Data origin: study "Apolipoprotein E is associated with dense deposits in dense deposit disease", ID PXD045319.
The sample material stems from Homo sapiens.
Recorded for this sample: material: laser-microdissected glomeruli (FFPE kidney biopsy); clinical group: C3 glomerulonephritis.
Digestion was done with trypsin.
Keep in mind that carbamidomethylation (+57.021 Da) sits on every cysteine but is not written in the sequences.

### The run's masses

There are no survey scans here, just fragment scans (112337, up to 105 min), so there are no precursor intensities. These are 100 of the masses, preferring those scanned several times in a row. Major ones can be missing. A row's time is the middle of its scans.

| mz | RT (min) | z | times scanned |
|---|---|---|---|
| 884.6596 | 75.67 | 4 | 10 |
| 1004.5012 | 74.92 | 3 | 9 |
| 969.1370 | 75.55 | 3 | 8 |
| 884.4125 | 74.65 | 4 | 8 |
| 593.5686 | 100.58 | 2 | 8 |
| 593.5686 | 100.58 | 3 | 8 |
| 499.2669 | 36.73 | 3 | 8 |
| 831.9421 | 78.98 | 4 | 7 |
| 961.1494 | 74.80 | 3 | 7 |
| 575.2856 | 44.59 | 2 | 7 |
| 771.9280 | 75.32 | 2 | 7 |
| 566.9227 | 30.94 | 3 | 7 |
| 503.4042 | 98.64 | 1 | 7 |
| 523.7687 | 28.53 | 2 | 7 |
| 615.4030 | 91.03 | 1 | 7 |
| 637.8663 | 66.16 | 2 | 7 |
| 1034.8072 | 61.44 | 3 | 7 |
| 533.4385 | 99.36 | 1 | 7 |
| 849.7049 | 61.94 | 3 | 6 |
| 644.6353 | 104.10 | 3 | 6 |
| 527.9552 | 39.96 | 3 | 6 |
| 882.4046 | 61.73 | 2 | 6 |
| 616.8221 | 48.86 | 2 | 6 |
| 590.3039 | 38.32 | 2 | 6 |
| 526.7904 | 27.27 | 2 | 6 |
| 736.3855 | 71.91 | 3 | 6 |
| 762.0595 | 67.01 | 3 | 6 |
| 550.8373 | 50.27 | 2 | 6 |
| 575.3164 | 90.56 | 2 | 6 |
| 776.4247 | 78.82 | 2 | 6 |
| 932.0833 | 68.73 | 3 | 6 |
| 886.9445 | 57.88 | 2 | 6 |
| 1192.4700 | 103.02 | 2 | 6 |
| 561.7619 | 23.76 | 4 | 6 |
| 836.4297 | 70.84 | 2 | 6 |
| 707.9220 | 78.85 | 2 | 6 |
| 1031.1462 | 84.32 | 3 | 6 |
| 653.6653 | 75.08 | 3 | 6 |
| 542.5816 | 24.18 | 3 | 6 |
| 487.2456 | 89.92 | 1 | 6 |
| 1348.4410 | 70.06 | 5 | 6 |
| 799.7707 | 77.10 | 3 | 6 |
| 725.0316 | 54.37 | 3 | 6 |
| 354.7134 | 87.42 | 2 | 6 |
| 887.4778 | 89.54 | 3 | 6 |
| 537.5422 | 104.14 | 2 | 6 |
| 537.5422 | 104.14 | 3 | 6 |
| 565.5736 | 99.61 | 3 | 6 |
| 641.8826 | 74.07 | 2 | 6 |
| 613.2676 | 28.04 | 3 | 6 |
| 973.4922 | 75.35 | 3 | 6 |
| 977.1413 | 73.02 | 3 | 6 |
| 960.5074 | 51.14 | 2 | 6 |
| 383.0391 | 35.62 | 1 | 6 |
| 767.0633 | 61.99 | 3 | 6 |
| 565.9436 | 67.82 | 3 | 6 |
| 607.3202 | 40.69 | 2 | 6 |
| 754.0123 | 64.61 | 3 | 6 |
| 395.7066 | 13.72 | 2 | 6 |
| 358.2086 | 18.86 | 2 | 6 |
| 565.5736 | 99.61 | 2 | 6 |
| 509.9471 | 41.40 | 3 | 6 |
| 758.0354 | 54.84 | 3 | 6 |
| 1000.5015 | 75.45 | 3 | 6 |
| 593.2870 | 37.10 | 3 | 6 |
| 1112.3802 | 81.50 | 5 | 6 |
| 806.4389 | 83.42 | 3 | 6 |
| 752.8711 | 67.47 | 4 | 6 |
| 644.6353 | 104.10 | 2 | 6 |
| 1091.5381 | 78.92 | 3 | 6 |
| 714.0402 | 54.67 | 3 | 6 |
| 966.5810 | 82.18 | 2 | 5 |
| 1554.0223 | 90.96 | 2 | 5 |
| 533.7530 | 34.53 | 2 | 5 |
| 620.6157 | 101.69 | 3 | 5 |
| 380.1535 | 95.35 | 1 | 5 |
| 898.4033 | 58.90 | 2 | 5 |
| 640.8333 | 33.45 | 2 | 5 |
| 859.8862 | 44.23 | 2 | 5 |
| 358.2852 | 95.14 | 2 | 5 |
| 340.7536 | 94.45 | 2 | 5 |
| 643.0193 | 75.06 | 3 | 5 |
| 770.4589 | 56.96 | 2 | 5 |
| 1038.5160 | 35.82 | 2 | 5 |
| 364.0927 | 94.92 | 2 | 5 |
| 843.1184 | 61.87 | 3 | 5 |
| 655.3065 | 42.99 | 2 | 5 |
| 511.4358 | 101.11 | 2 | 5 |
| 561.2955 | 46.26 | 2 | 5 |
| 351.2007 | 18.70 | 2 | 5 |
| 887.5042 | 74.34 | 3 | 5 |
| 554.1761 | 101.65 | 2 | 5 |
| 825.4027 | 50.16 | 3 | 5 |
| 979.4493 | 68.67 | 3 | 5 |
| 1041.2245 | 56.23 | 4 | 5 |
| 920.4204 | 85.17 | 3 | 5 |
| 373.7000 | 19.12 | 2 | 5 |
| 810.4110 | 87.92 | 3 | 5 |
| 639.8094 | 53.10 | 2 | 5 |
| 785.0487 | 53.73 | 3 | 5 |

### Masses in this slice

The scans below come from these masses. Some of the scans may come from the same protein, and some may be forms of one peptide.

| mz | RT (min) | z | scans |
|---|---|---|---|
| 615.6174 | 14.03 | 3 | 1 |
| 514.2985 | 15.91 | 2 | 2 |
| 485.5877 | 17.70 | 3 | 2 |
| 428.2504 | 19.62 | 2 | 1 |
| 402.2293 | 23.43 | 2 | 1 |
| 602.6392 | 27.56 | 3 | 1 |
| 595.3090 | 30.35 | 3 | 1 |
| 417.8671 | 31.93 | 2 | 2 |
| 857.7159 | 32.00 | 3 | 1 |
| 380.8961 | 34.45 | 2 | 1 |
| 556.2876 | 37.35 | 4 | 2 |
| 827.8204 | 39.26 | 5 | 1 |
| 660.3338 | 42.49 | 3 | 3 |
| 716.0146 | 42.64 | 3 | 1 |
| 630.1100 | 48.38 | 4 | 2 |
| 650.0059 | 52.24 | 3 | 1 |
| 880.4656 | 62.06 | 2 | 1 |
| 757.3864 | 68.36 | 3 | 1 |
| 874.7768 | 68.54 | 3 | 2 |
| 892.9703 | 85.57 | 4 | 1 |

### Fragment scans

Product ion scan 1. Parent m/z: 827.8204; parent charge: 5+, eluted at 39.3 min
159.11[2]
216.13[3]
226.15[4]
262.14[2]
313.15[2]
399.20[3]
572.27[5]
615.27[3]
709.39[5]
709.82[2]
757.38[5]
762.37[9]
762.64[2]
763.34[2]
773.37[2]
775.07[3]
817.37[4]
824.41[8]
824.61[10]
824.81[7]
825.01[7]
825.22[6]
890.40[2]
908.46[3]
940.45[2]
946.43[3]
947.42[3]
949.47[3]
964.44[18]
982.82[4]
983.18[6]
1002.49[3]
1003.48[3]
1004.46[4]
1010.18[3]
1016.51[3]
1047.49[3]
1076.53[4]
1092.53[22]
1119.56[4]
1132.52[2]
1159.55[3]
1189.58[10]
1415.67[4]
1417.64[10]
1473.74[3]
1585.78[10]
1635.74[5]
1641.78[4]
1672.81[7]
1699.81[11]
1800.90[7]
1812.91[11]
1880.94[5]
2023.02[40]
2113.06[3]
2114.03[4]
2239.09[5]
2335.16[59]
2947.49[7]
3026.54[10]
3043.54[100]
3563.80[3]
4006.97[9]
Best hit: KDVNDTGSFKPPEVASKPSGAPIIGPKPTSQNQFSEHDK (confidence 99%)
Fragment annotation: 262.14 = y_2; 399.20 = y_3; 615.27 = y_5; 890.40 = y_7; 1004.46 = y_8; 1132.52 = y_9; 1417.64 = y_12; 773.37 = y_13^2; 1699.81 = y_15; 1812.91 = y_16; 2023.02 = y_18; 1119.56 = y_21^2; 2335.16 = y_22; 1473.74 = y_28^2; 982.82 = y_28^3; 3043.54 = y_29; 3563.80 = y_34; 4006.97 = y_38; 572.27 = b_5; 817.37 = b_8; 964.44 = b_9; 1092.53 = b_10; 1189.58 = b_11; 1415.67 = b_13; 1585.78 = b_15; 1672.81 = b_16; 1800.90 = b_17; 949.47 = b_18^2; 2113.06 = b_21; 775.07 = b_23^3; 1159.55 = y_22-17^2; 3026.54 = y_29-17; 946.43 = b_9-18; 947.42 = b_9-17; 1880.94 = b_18-17; 216.13 = a_2; 824.41 = parent-17^5; 226.15 = int(KP); 313.15 = int(PSGA); 824.61 = parent-17^5+i; 824.81 = parent-17^5+2i; 825.01 = parent-17^5+3i

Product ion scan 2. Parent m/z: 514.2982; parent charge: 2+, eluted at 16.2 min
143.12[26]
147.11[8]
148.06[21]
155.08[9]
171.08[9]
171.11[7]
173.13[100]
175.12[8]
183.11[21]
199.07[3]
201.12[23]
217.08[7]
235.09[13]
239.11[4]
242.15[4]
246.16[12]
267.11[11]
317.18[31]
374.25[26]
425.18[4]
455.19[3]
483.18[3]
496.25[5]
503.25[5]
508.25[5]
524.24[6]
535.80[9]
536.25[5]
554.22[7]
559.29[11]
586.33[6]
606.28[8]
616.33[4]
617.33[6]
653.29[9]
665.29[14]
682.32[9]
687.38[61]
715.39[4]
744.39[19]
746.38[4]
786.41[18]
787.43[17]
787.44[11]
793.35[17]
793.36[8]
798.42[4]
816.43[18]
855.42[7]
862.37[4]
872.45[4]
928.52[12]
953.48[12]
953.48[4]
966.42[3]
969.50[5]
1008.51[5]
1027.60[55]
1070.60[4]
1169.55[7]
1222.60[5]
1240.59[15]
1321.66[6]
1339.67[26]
Best hit: none found

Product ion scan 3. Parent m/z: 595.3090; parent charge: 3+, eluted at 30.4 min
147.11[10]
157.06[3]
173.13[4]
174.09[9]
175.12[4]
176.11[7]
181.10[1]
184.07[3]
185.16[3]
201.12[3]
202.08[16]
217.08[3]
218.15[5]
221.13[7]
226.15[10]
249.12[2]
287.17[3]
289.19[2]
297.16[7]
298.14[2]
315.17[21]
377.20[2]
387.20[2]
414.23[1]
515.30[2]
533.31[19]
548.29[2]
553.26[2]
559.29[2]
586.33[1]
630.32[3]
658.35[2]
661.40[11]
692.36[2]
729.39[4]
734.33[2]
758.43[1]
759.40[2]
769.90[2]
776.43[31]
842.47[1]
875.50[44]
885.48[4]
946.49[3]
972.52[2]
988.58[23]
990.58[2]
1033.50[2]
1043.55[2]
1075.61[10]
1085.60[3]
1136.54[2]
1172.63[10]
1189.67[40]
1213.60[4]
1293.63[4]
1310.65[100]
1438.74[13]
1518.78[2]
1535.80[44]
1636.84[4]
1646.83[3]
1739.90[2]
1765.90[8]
Best hit: FTPKPYTSSARPFER (confidence 99%)
Fragment annotation: 175.12 = y_1; 548.29 = y_4; 1213.60 = y_10; 1310.65 = y_11; 1438.74 = y_12; 1535.80 = y_13; 1636.84 = y_14; 249.12 = b_2; 1033.50 = y_9-17; 1293.63 = y_11-17; 1518.78 = y_13-17; 759.40 = y_13-18^2; 221.13 = a_2
Probable second peptide in the scan: NSLVDKPFAAK (2+), giving 147.11 = y_1; 202.08 = b_2; 218.15 = y_2; 289.19 = y_3; 315.17 = b_3; 414.23 = b_4; 533.31 = y_5; 661.40 = y_6; 776.43 = y_7; 875.50 = y_8; 972.52 = b_9; 988.58 = y_9; 1043.55 = b_10; 1075.61 = y_10

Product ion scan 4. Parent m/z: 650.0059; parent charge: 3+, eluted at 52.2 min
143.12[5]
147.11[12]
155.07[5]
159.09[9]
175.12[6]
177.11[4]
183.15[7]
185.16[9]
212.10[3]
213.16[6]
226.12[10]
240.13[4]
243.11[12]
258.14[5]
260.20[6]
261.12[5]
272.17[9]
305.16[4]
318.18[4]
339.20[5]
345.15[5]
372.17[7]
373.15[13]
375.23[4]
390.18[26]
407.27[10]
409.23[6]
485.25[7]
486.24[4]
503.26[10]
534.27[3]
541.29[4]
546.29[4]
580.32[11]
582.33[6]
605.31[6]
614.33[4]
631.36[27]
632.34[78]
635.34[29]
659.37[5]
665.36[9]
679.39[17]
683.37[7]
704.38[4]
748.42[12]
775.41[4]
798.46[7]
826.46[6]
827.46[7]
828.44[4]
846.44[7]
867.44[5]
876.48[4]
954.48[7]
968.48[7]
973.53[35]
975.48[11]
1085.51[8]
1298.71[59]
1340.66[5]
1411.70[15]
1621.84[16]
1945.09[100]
Best hit: KEPNLTYEPQLPYVEK (confidence 99%)
Fragment annotation: 147.11 = y_1; 375.23 = y_3; 635.34 = y_5; 748.42 = y_6; 876.48 = y_7; 973.53 = y_8; 258.14 = b_2; 582.33 = b_5; 683.37 = b_6; 846.44 = b_7; 975.48 = b_8; 240.13 = b_2-18; 226.12 = b_4-18^2; 665.36 = b_6-18; 339.20 = int(PQL)

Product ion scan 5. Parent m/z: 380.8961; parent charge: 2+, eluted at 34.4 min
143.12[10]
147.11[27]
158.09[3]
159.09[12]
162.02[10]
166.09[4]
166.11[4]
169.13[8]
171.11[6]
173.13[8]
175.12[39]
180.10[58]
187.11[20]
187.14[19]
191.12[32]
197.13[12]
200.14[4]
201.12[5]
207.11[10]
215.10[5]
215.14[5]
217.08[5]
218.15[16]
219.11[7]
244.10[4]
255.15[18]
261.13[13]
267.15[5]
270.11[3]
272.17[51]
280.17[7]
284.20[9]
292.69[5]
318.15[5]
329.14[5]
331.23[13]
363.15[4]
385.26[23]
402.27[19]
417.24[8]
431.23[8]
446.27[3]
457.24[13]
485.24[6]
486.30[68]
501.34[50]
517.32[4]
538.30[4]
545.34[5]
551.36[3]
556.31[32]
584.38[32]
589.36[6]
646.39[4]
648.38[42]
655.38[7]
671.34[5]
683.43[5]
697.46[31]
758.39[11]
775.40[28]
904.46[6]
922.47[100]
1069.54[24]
Best hit: unidentified

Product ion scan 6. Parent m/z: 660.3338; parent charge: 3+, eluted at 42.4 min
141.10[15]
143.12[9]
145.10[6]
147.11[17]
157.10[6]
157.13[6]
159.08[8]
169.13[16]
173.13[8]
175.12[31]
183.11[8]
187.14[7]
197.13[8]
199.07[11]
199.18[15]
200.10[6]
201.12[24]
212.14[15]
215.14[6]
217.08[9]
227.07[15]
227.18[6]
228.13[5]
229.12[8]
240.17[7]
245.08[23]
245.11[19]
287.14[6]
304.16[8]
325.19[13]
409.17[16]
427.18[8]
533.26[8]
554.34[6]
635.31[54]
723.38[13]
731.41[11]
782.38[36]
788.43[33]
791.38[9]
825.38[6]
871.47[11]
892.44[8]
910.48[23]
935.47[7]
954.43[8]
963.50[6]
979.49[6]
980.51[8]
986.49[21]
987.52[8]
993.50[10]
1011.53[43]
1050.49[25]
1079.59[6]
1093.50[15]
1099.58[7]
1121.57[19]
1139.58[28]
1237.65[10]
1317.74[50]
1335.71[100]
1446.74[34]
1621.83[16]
Best hit: EDLSAQPVQTKFPAYER (confidence 99%)
Fragment annotation: 175.12 = y_1; 304.16 = y_2; 635.31 = y_5; 782.38 = y_6; 910.48 = y_7; 1011.53 = y_8; 1139.58 = y_9; 1335.71 = y_11; 1621.83 = y_14; 245.08 = b_2; 287.14 = y_2-17; 1121.57 = y_9-18; 1446.74 = y_12-17; 723.38 = y_12-18^2; 227.07 = b_2-18; 427.18 = b_4-18; 217.08 = a_2; 159.08 = int(SA); 169.13 = int(PV-28); 173.13 = int(LS-28); 183.11 = int(LS-18); 197.13 = int(PV); 200.10 = int(AQ); 201.12 = int(LS); 228.13 = int(VQ); 229.12 = int(DL); 325.19 = int(QPV)

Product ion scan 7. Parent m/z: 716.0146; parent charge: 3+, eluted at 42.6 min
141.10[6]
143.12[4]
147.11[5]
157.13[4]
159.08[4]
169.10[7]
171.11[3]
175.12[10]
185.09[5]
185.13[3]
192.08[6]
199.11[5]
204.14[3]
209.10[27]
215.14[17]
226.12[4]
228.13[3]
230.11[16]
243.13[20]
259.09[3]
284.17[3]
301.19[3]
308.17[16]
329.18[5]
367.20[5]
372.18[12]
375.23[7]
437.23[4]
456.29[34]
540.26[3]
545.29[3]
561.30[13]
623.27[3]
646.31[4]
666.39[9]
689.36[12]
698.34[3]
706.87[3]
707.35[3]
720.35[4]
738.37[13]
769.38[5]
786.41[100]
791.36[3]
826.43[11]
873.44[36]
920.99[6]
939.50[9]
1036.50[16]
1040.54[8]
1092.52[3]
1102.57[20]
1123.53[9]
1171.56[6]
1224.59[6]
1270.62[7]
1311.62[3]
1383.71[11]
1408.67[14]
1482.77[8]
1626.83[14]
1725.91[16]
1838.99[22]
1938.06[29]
Best hit: LEEPTPAPSTSYSPQADSLR (confidence 99%)
Fragment annotation: 175.12 = y_1; 375.23 = y_3; 561.30 = y_5; 689.36 = y_6; 786.41 = y_7; 873.44 = y_8; 437.23 = y_8^2; 1036.50 = y_9; 1123.53 = y_10; 1224.59 = y_11; 1311.62 = y_12; 1408.67 = y_13; 243.13 = b_2; 372.18 = b_3; 738.37 = b_7; 769.38 = y_7-17; 720.35 = b_7-18; 1092.52 = b_11-18; 215.14 = a_2; 141.10 = int(PA-28); 169.10 = int(PA); 171.11 = int(PT-28); 185.09 = int(PS); 199.11 = int(PT); 226.12 = int(PQ); 259.09 = int(EE); 367.20 = int(PTPA); 623.27 = int(PSTSYS)
Probable second peptide in the scan: TGAVYLCPLTAHK (2+), giving 147.11 = y_1; 159.08 = b_2; 230.11 = b_3; 329.18 = b_4; 666.39 = y_6; 826.43 = y_7; 939.50 = y_8; 1102.57 = y_9

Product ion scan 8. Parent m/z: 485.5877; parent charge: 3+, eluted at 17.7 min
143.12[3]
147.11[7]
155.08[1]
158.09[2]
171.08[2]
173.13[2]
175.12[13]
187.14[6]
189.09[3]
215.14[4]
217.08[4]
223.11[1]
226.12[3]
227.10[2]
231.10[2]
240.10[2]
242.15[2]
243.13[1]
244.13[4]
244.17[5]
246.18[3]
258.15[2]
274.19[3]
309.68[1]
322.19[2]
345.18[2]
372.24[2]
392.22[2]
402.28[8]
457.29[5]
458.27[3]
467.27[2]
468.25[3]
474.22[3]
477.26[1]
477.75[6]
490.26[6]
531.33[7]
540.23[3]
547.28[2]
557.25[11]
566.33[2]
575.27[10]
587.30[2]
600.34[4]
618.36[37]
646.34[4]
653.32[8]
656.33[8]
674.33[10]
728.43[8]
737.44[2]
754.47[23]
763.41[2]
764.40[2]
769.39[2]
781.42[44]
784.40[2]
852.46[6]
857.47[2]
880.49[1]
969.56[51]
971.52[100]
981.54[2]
Best hit: KDTETVYSEVRK (confidence 99%)
Fragment annotation: 147.11 = y_1; 402.28 = y_3; 531.33 = y_4; 618.36 = y_5; 309.68 = y_5^2; 781.42 = y_6; 880.49 = y_7; 981.54 = y_8; 244.13 = b_2; 345.18 = b_3; 474.22 = b_4; 575.27 = b_5; 674.33 = b_6; 763.41 = y_6-18; 764.40 = y_6-17; 547.28 = y_9-17^2; 226.12 = b_2-18; 227.10 = b_2-17; 557.25 = b_5-18; 656.33 = b_6-18; 646.34 = a_6

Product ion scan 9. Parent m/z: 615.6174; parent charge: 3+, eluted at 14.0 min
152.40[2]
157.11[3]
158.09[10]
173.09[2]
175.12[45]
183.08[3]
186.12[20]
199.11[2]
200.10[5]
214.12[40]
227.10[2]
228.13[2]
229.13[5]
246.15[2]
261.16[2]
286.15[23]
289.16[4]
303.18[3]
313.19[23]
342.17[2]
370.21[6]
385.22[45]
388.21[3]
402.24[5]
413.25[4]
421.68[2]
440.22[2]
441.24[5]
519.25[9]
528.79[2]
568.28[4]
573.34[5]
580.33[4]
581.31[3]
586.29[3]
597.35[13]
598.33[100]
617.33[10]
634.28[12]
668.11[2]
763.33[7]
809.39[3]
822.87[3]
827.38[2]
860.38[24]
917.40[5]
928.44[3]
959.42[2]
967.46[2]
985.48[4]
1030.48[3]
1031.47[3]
Best hit: EATRQPSGTGPEDTEGGR (confidence 99%)
Fragment annotation: 175.12 = y_1; 289.16 = y_3; 519.25 = y_5; 634.28 = y_6; 763.33 = y_7; 860.38 = y_8; 917.40 = y_9; 822.87 = y_16^2; 586.29 = b_5; 342.17 = b_6^2; 827.38 = b_8; 928.44 = b_9; 985.48 = b_10; 157.11 = y_1-18; 158.09 = y_1-17; 421.68 = y_8-18^2; 183.08 = b_2-18; 440.22 = b_4-18; 568.28 = b_5-18; 809.39 = b_8-18; 967.46 = b_10-18; 173.09 = a_2

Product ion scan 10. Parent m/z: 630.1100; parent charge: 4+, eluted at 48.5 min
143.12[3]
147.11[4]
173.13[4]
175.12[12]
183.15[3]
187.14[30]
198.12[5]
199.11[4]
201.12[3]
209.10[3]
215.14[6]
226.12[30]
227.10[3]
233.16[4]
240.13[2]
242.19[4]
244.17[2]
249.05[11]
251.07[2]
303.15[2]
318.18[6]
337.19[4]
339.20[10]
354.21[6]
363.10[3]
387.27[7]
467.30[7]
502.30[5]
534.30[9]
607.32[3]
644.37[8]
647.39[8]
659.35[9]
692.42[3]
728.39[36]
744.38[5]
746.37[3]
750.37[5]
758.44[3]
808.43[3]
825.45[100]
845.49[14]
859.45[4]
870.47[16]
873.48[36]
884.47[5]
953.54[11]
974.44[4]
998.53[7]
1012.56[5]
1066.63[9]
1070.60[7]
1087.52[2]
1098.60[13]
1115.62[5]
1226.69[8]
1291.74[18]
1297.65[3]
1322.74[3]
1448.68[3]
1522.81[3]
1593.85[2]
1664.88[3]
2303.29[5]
Best hit: TLYRIPEPQKPQLKPPEDIVR (confidence 99%)
Fragment annotation: 175.12 = y_1; 387.27 = y_3; 502.30 = y_4; 728.39 = y_6; 825.45 = y_7; 953.54 = y_8; 1066.63 = y_9; 1291.74 = y_11; 2303.29 = y_19; 215.14 = b_2; 534.30 = b_4; 647.39 = b_5; 873.48 = b_7; 1098.60 = b_9; 1226.69 = b_10; 808.43 = y_7-17; 187.14 = a_2; 845.49 = a_7; 1070.60 = a_9; 198.12 = int(PQ-28); 199.11 = int(PE-28); 226.12 = int(PQ); 227.10 = int(PE); 242.19 = int(LK); 339.20 = int(PQL); 354.21 = int(PQK); 467.30 = int(KPQL)
Probable second peptide in the scan: HALLEADVAAHQDRIDGITIQAR (4+), giving 209.10 = b_2; 750.37 = b_7; 1522.81 = y_13; 1593.85 = y_14; 1664.88 = y_15

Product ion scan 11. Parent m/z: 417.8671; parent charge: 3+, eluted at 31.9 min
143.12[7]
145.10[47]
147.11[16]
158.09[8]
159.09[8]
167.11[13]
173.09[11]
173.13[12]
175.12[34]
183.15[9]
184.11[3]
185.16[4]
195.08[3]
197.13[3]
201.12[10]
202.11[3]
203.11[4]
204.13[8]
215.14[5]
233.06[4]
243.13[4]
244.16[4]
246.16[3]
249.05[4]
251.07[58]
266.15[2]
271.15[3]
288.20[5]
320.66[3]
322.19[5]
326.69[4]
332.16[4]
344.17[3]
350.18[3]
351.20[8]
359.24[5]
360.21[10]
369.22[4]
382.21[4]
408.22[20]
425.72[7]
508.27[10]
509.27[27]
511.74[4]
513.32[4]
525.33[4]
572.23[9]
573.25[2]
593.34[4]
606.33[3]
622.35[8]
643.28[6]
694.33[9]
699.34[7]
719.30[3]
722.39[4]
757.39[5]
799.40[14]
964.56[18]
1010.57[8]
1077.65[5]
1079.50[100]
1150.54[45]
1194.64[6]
Best hit: TAGGDRADFWR (confidence 99%)
Fragment annotation: 175.12 = y_1; 508.27 = y_3; 694.33 = y_5; 425.72 = y_6^2; 511.74 = y_8^2; 1079.50 = y_9; 1150.54 = y_10; 173.09 = b_2; 158.09 = y_1-17; 344.17 = y_2-17; 145.10 = a_2; 159.09 = immonium W

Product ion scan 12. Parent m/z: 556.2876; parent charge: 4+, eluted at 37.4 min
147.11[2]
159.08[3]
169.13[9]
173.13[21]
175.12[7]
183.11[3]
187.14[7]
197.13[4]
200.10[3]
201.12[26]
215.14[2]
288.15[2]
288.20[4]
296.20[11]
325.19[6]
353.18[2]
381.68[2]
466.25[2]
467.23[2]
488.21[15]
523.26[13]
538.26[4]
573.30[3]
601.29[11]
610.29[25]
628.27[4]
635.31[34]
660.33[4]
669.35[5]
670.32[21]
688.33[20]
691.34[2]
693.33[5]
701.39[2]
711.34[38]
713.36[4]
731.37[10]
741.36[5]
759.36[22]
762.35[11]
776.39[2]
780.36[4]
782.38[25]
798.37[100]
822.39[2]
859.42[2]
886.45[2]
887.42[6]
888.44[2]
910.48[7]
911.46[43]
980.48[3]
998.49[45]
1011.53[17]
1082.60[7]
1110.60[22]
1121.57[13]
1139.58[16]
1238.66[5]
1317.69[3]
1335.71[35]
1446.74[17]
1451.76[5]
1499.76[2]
Against scan 6, this peptide measures about 243.14 Da heavier. Shared peaks include scan 6's y_1, y_5, y_6, y_7, y_8, y_9 and y_11. Moved by the same mass: that scan's b_2 to 488.21 (b_4 here).
Best hit: SREDLSAQPVQTKFPAYER (confidence 99%)
Fragment annotation: 175.12 = y_1; 467.23 = y_3; 538.26 = y_4; 635.31 = y_5; 782.38 = y_6; 910.48 = y_7; 1011.53 = y_8; 1139.58 = y_9; 1238.66 = y_10; 1335.71 = y_11; 660.33 = y_17^3; 488.21 = b_4; 601.29 = b_5; 688.33 = b_6; 759.36 = b_7; 887.42 = b_8; 1121.57 = y_9-18; 1317.69 = y_11-18; 1446.74 = y_12-17; 670.32 = b_6-18; 573.30 = a_5; 731.37 = a_7; 859.42 = a_8; 325.19 = int(QPV); 701.39 = int(PVQTKF)

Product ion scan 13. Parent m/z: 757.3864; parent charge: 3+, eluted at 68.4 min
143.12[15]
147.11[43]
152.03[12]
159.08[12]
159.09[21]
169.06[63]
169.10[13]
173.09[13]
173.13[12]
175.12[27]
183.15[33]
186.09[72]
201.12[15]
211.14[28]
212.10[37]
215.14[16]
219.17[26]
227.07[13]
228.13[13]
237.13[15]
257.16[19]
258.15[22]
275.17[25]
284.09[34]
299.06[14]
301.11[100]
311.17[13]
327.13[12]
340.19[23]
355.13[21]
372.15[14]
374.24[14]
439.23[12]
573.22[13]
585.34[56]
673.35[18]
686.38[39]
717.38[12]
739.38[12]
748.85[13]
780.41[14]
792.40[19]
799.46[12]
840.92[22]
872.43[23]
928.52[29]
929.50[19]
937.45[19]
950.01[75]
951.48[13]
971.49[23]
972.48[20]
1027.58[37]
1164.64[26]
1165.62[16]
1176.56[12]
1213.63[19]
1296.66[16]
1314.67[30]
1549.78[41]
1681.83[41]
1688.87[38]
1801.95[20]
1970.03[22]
Best hit: GQDAPLEFTFHVEITPNVQK (confidence 99%)
Fragment annotation: 147.11 = y_1; 275.17 = y_2; 374.24 = y_3; 585.34 = y_5; 686.38 = y_6; 799.46 = y_7; 928.52 = y_8; 1027.58 = y_9; 1164.64 = y_10; 780.41 = y_13^2; 1688.87 = y_14; 1801.95 = y_15; 950.01 = y_16^2; 1970.03 = y_17; 186.09 = b_2; 301.11 = b_3; 372.15 = b_4; 257.16 = y_2-18; 258.15 = y_2-17; 169.06 = b_2-17; 284.09 = b_3-17; 355.13 = b_4-17; 169.10 = int(AP); 183.15 = int(PL-28); 211.14 = int(PL); 212.10 = int(PN); 215.14 = int(IT); 228.13 = int(VQ); 311.17 = int(PNV); 340.19 = int(PLE); 439.23 = int(PNVQ)

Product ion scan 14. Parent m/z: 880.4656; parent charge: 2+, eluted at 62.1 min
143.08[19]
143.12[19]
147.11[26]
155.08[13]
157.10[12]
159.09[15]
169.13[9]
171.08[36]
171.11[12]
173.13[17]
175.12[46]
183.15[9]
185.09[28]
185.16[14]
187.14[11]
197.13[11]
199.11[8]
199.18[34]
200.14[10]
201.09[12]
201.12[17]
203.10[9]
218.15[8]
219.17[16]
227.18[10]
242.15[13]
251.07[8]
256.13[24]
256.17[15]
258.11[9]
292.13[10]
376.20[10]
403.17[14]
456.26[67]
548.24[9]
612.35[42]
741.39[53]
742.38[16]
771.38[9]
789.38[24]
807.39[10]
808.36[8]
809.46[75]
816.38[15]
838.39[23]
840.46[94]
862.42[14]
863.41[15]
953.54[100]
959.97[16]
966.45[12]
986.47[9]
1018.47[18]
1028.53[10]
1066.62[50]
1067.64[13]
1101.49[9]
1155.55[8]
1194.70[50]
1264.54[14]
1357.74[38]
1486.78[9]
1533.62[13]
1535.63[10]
Best hit: no confident match

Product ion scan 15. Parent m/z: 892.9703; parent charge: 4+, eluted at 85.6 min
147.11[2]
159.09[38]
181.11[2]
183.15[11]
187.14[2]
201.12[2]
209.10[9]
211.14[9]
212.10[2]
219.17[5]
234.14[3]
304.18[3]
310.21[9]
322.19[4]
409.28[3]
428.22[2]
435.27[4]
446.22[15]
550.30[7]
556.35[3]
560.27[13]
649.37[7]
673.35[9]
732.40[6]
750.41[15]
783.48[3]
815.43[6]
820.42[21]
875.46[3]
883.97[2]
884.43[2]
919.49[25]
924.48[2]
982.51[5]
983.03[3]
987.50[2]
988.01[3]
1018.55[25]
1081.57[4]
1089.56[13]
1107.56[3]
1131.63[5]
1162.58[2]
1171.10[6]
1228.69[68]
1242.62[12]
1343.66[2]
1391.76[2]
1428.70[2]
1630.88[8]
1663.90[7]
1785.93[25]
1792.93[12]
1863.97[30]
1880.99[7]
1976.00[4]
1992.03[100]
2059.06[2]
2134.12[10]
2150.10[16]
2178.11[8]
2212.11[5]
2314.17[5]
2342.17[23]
Best hit: HALLDVTPNAVDRLNYAQWYPIVVFLNPDSK (confidence 99%)
Fragment annotation: 147.11 = y_1; 234.14 = y_2; 446.22 = y_4; 560.27 = y_5; 673.35 = y_6; 820.42 = y_7; 919.49 = y_8; 1018.55 = y_9; 1228.69 = y_11; 1391.76 = y_12; 209.10 = b_2; 435.27 = b_4; 550.30 = b_5; 649.37 = b_6; 750.41 = b_7; 815.43 = b_15^2; 1792.93 = b_16; 1863.97 = b_17; 1992.03 = b_18; 2178.11 = b_19; 1089.56 = b_19^2; 1171.10 = b_20^2; 428.22 = y_4-18; 2150.10 = y_18-17; 304.18 = b_3-18; 732.40 = b_7-18; 988.01 = b_18-17^2; 1162.58 = b_20-17^2; 181.11 = a_2; 183.15 = int(PI-28); 201.12 = int(VT); 211.14 = int(PI); 212.10 = int(PN); 310.21 = int(PIV); 409.28 = int(PIVV); 556.35 = int(PIVVF); 159.09 = immonium W

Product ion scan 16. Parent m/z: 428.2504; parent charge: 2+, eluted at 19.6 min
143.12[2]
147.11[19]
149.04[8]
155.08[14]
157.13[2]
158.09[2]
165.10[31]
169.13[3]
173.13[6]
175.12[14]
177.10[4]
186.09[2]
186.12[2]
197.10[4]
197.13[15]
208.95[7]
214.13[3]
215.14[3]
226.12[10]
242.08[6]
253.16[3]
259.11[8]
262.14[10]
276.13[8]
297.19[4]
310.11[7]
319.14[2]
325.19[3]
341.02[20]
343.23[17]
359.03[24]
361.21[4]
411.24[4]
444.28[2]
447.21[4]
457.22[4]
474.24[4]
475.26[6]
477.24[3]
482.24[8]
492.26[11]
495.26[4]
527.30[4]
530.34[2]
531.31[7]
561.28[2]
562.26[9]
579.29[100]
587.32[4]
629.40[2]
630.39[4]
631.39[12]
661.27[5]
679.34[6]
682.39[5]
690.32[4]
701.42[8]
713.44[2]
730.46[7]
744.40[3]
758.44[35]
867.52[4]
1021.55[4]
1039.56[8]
Best hit: PGAVSTPVK (confidence 99%)
Fragment annotation: 147.11 = y_1; 343.23 = y_3; 444.28 = y_4; 531.31 = y_5; 630.39 = y_6; 701.42 = y_7; 758.44 = y_8; 155.08 = b_2; 226.12 = b_3; 325.19 = b_4; 214.13 = y_4-17^2; 495.26 = b_6-18; 297.19 = a_4

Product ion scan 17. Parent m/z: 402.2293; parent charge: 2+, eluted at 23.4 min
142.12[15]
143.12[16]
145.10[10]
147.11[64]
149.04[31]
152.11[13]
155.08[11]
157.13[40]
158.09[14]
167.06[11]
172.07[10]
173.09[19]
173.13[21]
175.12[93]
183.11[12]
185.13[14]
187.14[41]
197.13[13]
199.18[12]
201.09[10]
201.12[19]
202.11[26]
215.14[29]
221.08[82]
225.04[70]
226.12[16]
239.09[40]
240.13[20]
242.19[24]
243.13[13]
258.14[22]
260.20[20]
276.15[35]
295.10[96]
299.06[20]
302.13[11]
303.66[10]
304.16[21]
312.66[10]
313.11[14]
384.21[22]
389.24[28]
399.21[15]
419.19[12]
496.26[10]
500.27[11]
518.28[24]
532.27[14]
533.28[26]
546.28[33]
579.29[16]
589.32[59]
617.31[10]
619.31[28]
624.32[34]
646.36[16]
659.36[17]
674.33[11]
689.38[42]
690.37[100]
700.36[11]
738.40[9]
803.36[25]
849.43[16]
Best hit: LTAEIEK (confidence 98%)
Fragment annotation: 147.11 = y_1; 276.15 = y_2; 389.24 = y_3; 518.28 = y_4; 589.32 = y_5; 690.37 = y_6; 215.14 = b_2; 258.14 = y_2-18; 500.27 = y_4-18; 197.13 = b_2-18; 187.14 = a_2; 302.13 = int(TAE)

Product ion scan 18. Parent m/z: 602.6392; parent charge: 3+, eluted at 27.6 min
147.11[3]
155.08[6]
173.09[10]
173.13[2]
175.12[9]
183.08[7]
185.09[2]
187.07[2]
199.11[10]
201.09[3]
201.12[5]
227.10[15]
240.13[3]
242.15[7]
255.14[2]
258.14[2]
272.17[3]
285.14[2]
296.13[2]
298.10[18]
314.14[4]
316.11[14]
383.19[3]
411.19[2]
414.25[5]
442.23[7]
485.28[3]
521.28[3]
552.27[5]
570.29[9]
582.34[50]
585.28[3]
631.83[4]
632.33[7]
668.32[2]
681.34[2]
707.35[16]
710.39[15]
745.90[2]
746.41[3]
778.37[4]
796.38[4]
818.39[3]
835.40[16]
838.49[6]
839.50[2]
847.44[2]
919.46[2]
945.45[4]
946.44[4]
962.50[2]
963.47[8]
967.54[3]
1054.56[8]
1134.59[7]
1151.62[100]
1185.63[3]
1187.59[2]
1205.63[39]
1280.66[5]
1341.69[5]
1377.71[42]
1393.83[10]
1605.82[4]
Best hit: EADLPEPSEKQPAAAPR (confidence 99%)
Fragment annotation: 175.12 = y_1; 272.17 = y_2; 414.25 = y_4; 485.28 = y_5; 582.34 = y_6; 710.39 = y_7; 838.49 = y_8; 967.54 = y_9; 1054.56 = y_10; 1151.62 = y_11; 1280.66 = y_12; 1377.71 = y_13; 745.90 = y_14^2; 1605.82 = y_15; 201.09 = b_2; 316.11 = b_3; 255.14 = y_2-17; 1134.59 = y_11-17; 631.83 = y_12-18^2; 632.33 = y_12-17^2; 183.08 = b_2-18; 298.10 = b_3-18; 411.19 = b_4-18; 173.09 = a_2; 185.09 = int(PS); 187.07 = int(AD); 199.11 = int(PE-28); 227.10 = int(PE); 240.13 = int(PAA); 258.14 = int(EK); 296.13 = int(EPS-18); 314.14 = int(EPS); 442.23 = int(PSEK); 570.29 = int(PSEKQ); 668.32 = int(PEPSEK); 746.41 = y_14^2+i

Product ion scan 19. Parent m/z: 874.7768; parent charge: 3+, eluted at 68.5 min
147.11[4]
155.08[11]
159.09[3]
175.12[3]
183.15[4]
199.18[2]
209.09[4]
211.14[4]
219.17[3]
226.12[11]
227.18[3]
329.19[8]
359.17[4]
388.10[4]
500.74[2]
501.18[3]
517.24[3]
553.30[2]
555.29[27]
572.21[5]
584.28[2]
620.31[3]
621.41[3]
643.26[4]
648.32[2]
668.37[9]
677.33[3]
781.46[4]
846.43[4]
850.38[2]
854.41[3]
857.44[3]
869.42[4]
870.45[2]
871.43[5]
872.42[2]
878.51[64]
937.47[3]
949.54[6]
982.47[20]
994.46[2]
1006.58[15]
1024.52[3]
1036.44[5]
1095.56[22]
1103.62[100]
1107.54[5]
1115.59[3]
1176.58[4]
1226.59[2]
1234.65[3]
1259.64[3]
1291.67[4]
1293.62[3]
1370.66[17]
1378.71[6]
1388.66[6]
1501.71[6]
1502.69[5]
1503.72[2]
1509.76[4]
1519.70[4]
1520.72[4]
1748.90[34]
Best hit: EPGPPGLSHQLMSGMPGAPLLPEGPR (confidence 99%)
Fragment annotation: 175.12 = y_1; 329.19 = y_3; 555.29 = y_5; 668.37 = y_6; 781.46 = y_7; 878.51 = y_8; 949.54 = y_9; 1006.58 = y_10; 1103.62 = y_11; 1234.65 = y_12; 1291.67 = y_13; 1378.71 = y_14; 1509.76 = y_15; 872.42 = b_9; 500.74 = b_10^2; 1388.66 = b_14; 1519.70 = b_15; 209.09 = b_2-18; 517.24 = b_6-18; 854.41 = b_9-18; 982.47 = b_10-18; 1095.56 = b_11-18; 1226.59 = b_12-18; 1370.66 = b_14-18; 1501.71 = b_15-18; 1502.69 = b_15-17; 155.08 = int(PG); 183.15 = int(PL-28); 199.18 = int(LL-28); 211.14 = int(PL); 226.12 = int(PGA); 227.18 = int(LL)

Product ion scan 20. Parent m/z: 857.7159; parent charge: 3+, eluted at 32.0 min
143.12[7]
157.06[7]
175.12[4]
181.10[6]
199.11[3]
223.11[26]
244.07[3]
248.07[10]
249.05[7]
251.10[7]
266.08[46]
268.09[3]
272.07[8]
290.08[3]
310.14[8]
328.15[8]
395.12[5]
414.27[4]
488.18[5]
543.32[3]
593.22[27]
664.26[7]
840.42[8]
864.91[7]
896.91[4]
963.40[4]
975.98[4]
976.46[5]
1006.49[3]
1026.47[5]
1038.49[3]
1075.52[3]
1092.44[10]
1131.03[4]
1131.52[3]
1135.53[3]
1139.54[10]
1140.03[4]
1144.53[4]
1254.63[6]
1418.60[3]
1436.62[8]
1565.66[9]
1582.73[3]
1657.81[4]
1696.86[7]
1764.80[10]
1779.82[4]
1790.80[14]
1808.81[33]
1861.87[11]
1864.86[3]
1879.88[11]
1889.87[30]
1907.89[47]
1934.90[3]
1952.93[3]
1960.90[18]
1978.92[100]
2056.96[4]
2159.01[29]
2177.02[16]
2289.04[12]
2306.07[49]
Best hit: SYSCQVTHEGSTVEK[+14.0157]TVAPTECS (confidence 85%)
Fragment annotation: 266.08 = y_2; 395.12 = y_3; 593.22 = y_5; 664.26 = y_6; 1006.49 = y_9; 1135.53 = y_10; 251.10 = b_2; 963.40 = b_8; 1092.44 = b_9; 1436.62 = b_13; 1565.66 = b_14; 1808.81 = b_16; 1907.89 = b_17; 1978.92 = b_18; 1038.49 = b_19^2; 2177.02 = b_20; 2306.07 = b_21; 248.07 = y_2-18; 2056.96 = y_19-17; 1418.60 = b_13-18; 1790.80 = b_16-18; 1889.87 = b_17-18; 1960.90 = b_18-18; 2159.01 = b_20-18; 2289.04 = b_21-17; 1144.53 = b_21-18^2; 223.11 = a_2; 310.14 = a_3; 1879.88 = a_17; 181.10 = int(PT-18); 199.11 = int(PT); 272.07 = int(EC-18); 290.08 = int(EC); 328.15 = int(PTE); 414.27 = int(K[+14.0157]TVA); 488.18 = int(PTEC)

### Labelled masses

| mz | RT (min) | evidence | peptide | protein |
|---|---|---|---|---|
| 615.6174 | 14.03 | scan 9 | EATRQPSGTGPEDTEGGR | MAPT |
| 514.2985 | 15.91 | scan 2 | no label | - |
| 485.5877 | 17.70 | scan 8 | KDTETVYSEVRK | PECAM1 |
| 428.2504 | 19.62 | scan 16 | PGAVSTPVK | TJP1 |
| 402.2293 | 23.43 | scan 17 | LTAEIEK | KHDRBS1 (or a close relative) |
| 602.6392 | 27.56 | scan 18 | EADLPEPSEKQPAAAPR | MAPT |
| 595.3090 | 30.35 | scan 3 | FTPKPYTSSARPFER | TJP1 |
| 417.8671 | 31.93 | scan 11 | TAGGDRADFWR | TJP1 |
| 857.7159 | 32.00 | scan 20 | SYSCQVTHEGSTVEK[+14.0157]TVAPTECS | IGLC2 (or a close relative) |
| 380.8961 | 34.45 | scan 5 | no label | - |
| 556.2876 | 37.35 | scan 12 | SREDLSAQPVQTKFPAYER | TJP1 |
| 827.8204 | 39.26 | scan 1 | KDVNDTGSFKPPEVASKPSGAPIIGPKPTSQNQFSEHDK | TJP1 |
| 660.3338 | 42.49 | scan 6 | EDLSAQPVQTKFPAYER | TJP1 |
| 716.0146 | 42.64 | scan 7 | LEEPTPAPSTSYSPQADSLR | TJP1 |
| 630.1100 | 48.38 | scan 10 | TLYRIPEPQKPQLKPPEDIVR | TJP1 |
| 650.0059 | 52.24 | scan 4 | KEPNLTYEPQLPYVEK | TJP1 |
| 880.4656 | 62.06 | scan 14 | no label | - |
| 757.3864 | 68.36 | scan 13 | GQDAPLEFTFHVEITPNVQK | MAPT |
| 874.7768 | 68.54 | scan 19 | EPGPPGLSHQLMSGMPGAPLLPEGPR | MAPT |
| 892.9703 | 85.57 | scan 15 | HALLDVTPNAVDRLNYAQWYPIVVFLNPDSK | TJP1 |

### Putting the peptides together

- Scans 1, 3, 4, 6, 7, 10, 11, 12, 15 and 16: 10 peptides of Tight junction protein 1 (TJP1, Q07157). These scans cover residues 349-357, 593-603, 617-635, 703-733, 956-975, 1033-1048, 1283-1342 and 1527-1541 of its 1748 residues.
- Scans 9, 13, 18 and 19: 4 peptides of Microtubule-associated protein tau (MAPT, P10636). These scans cover residues 139-182, 294-313 and 348-364 of its 758 residues.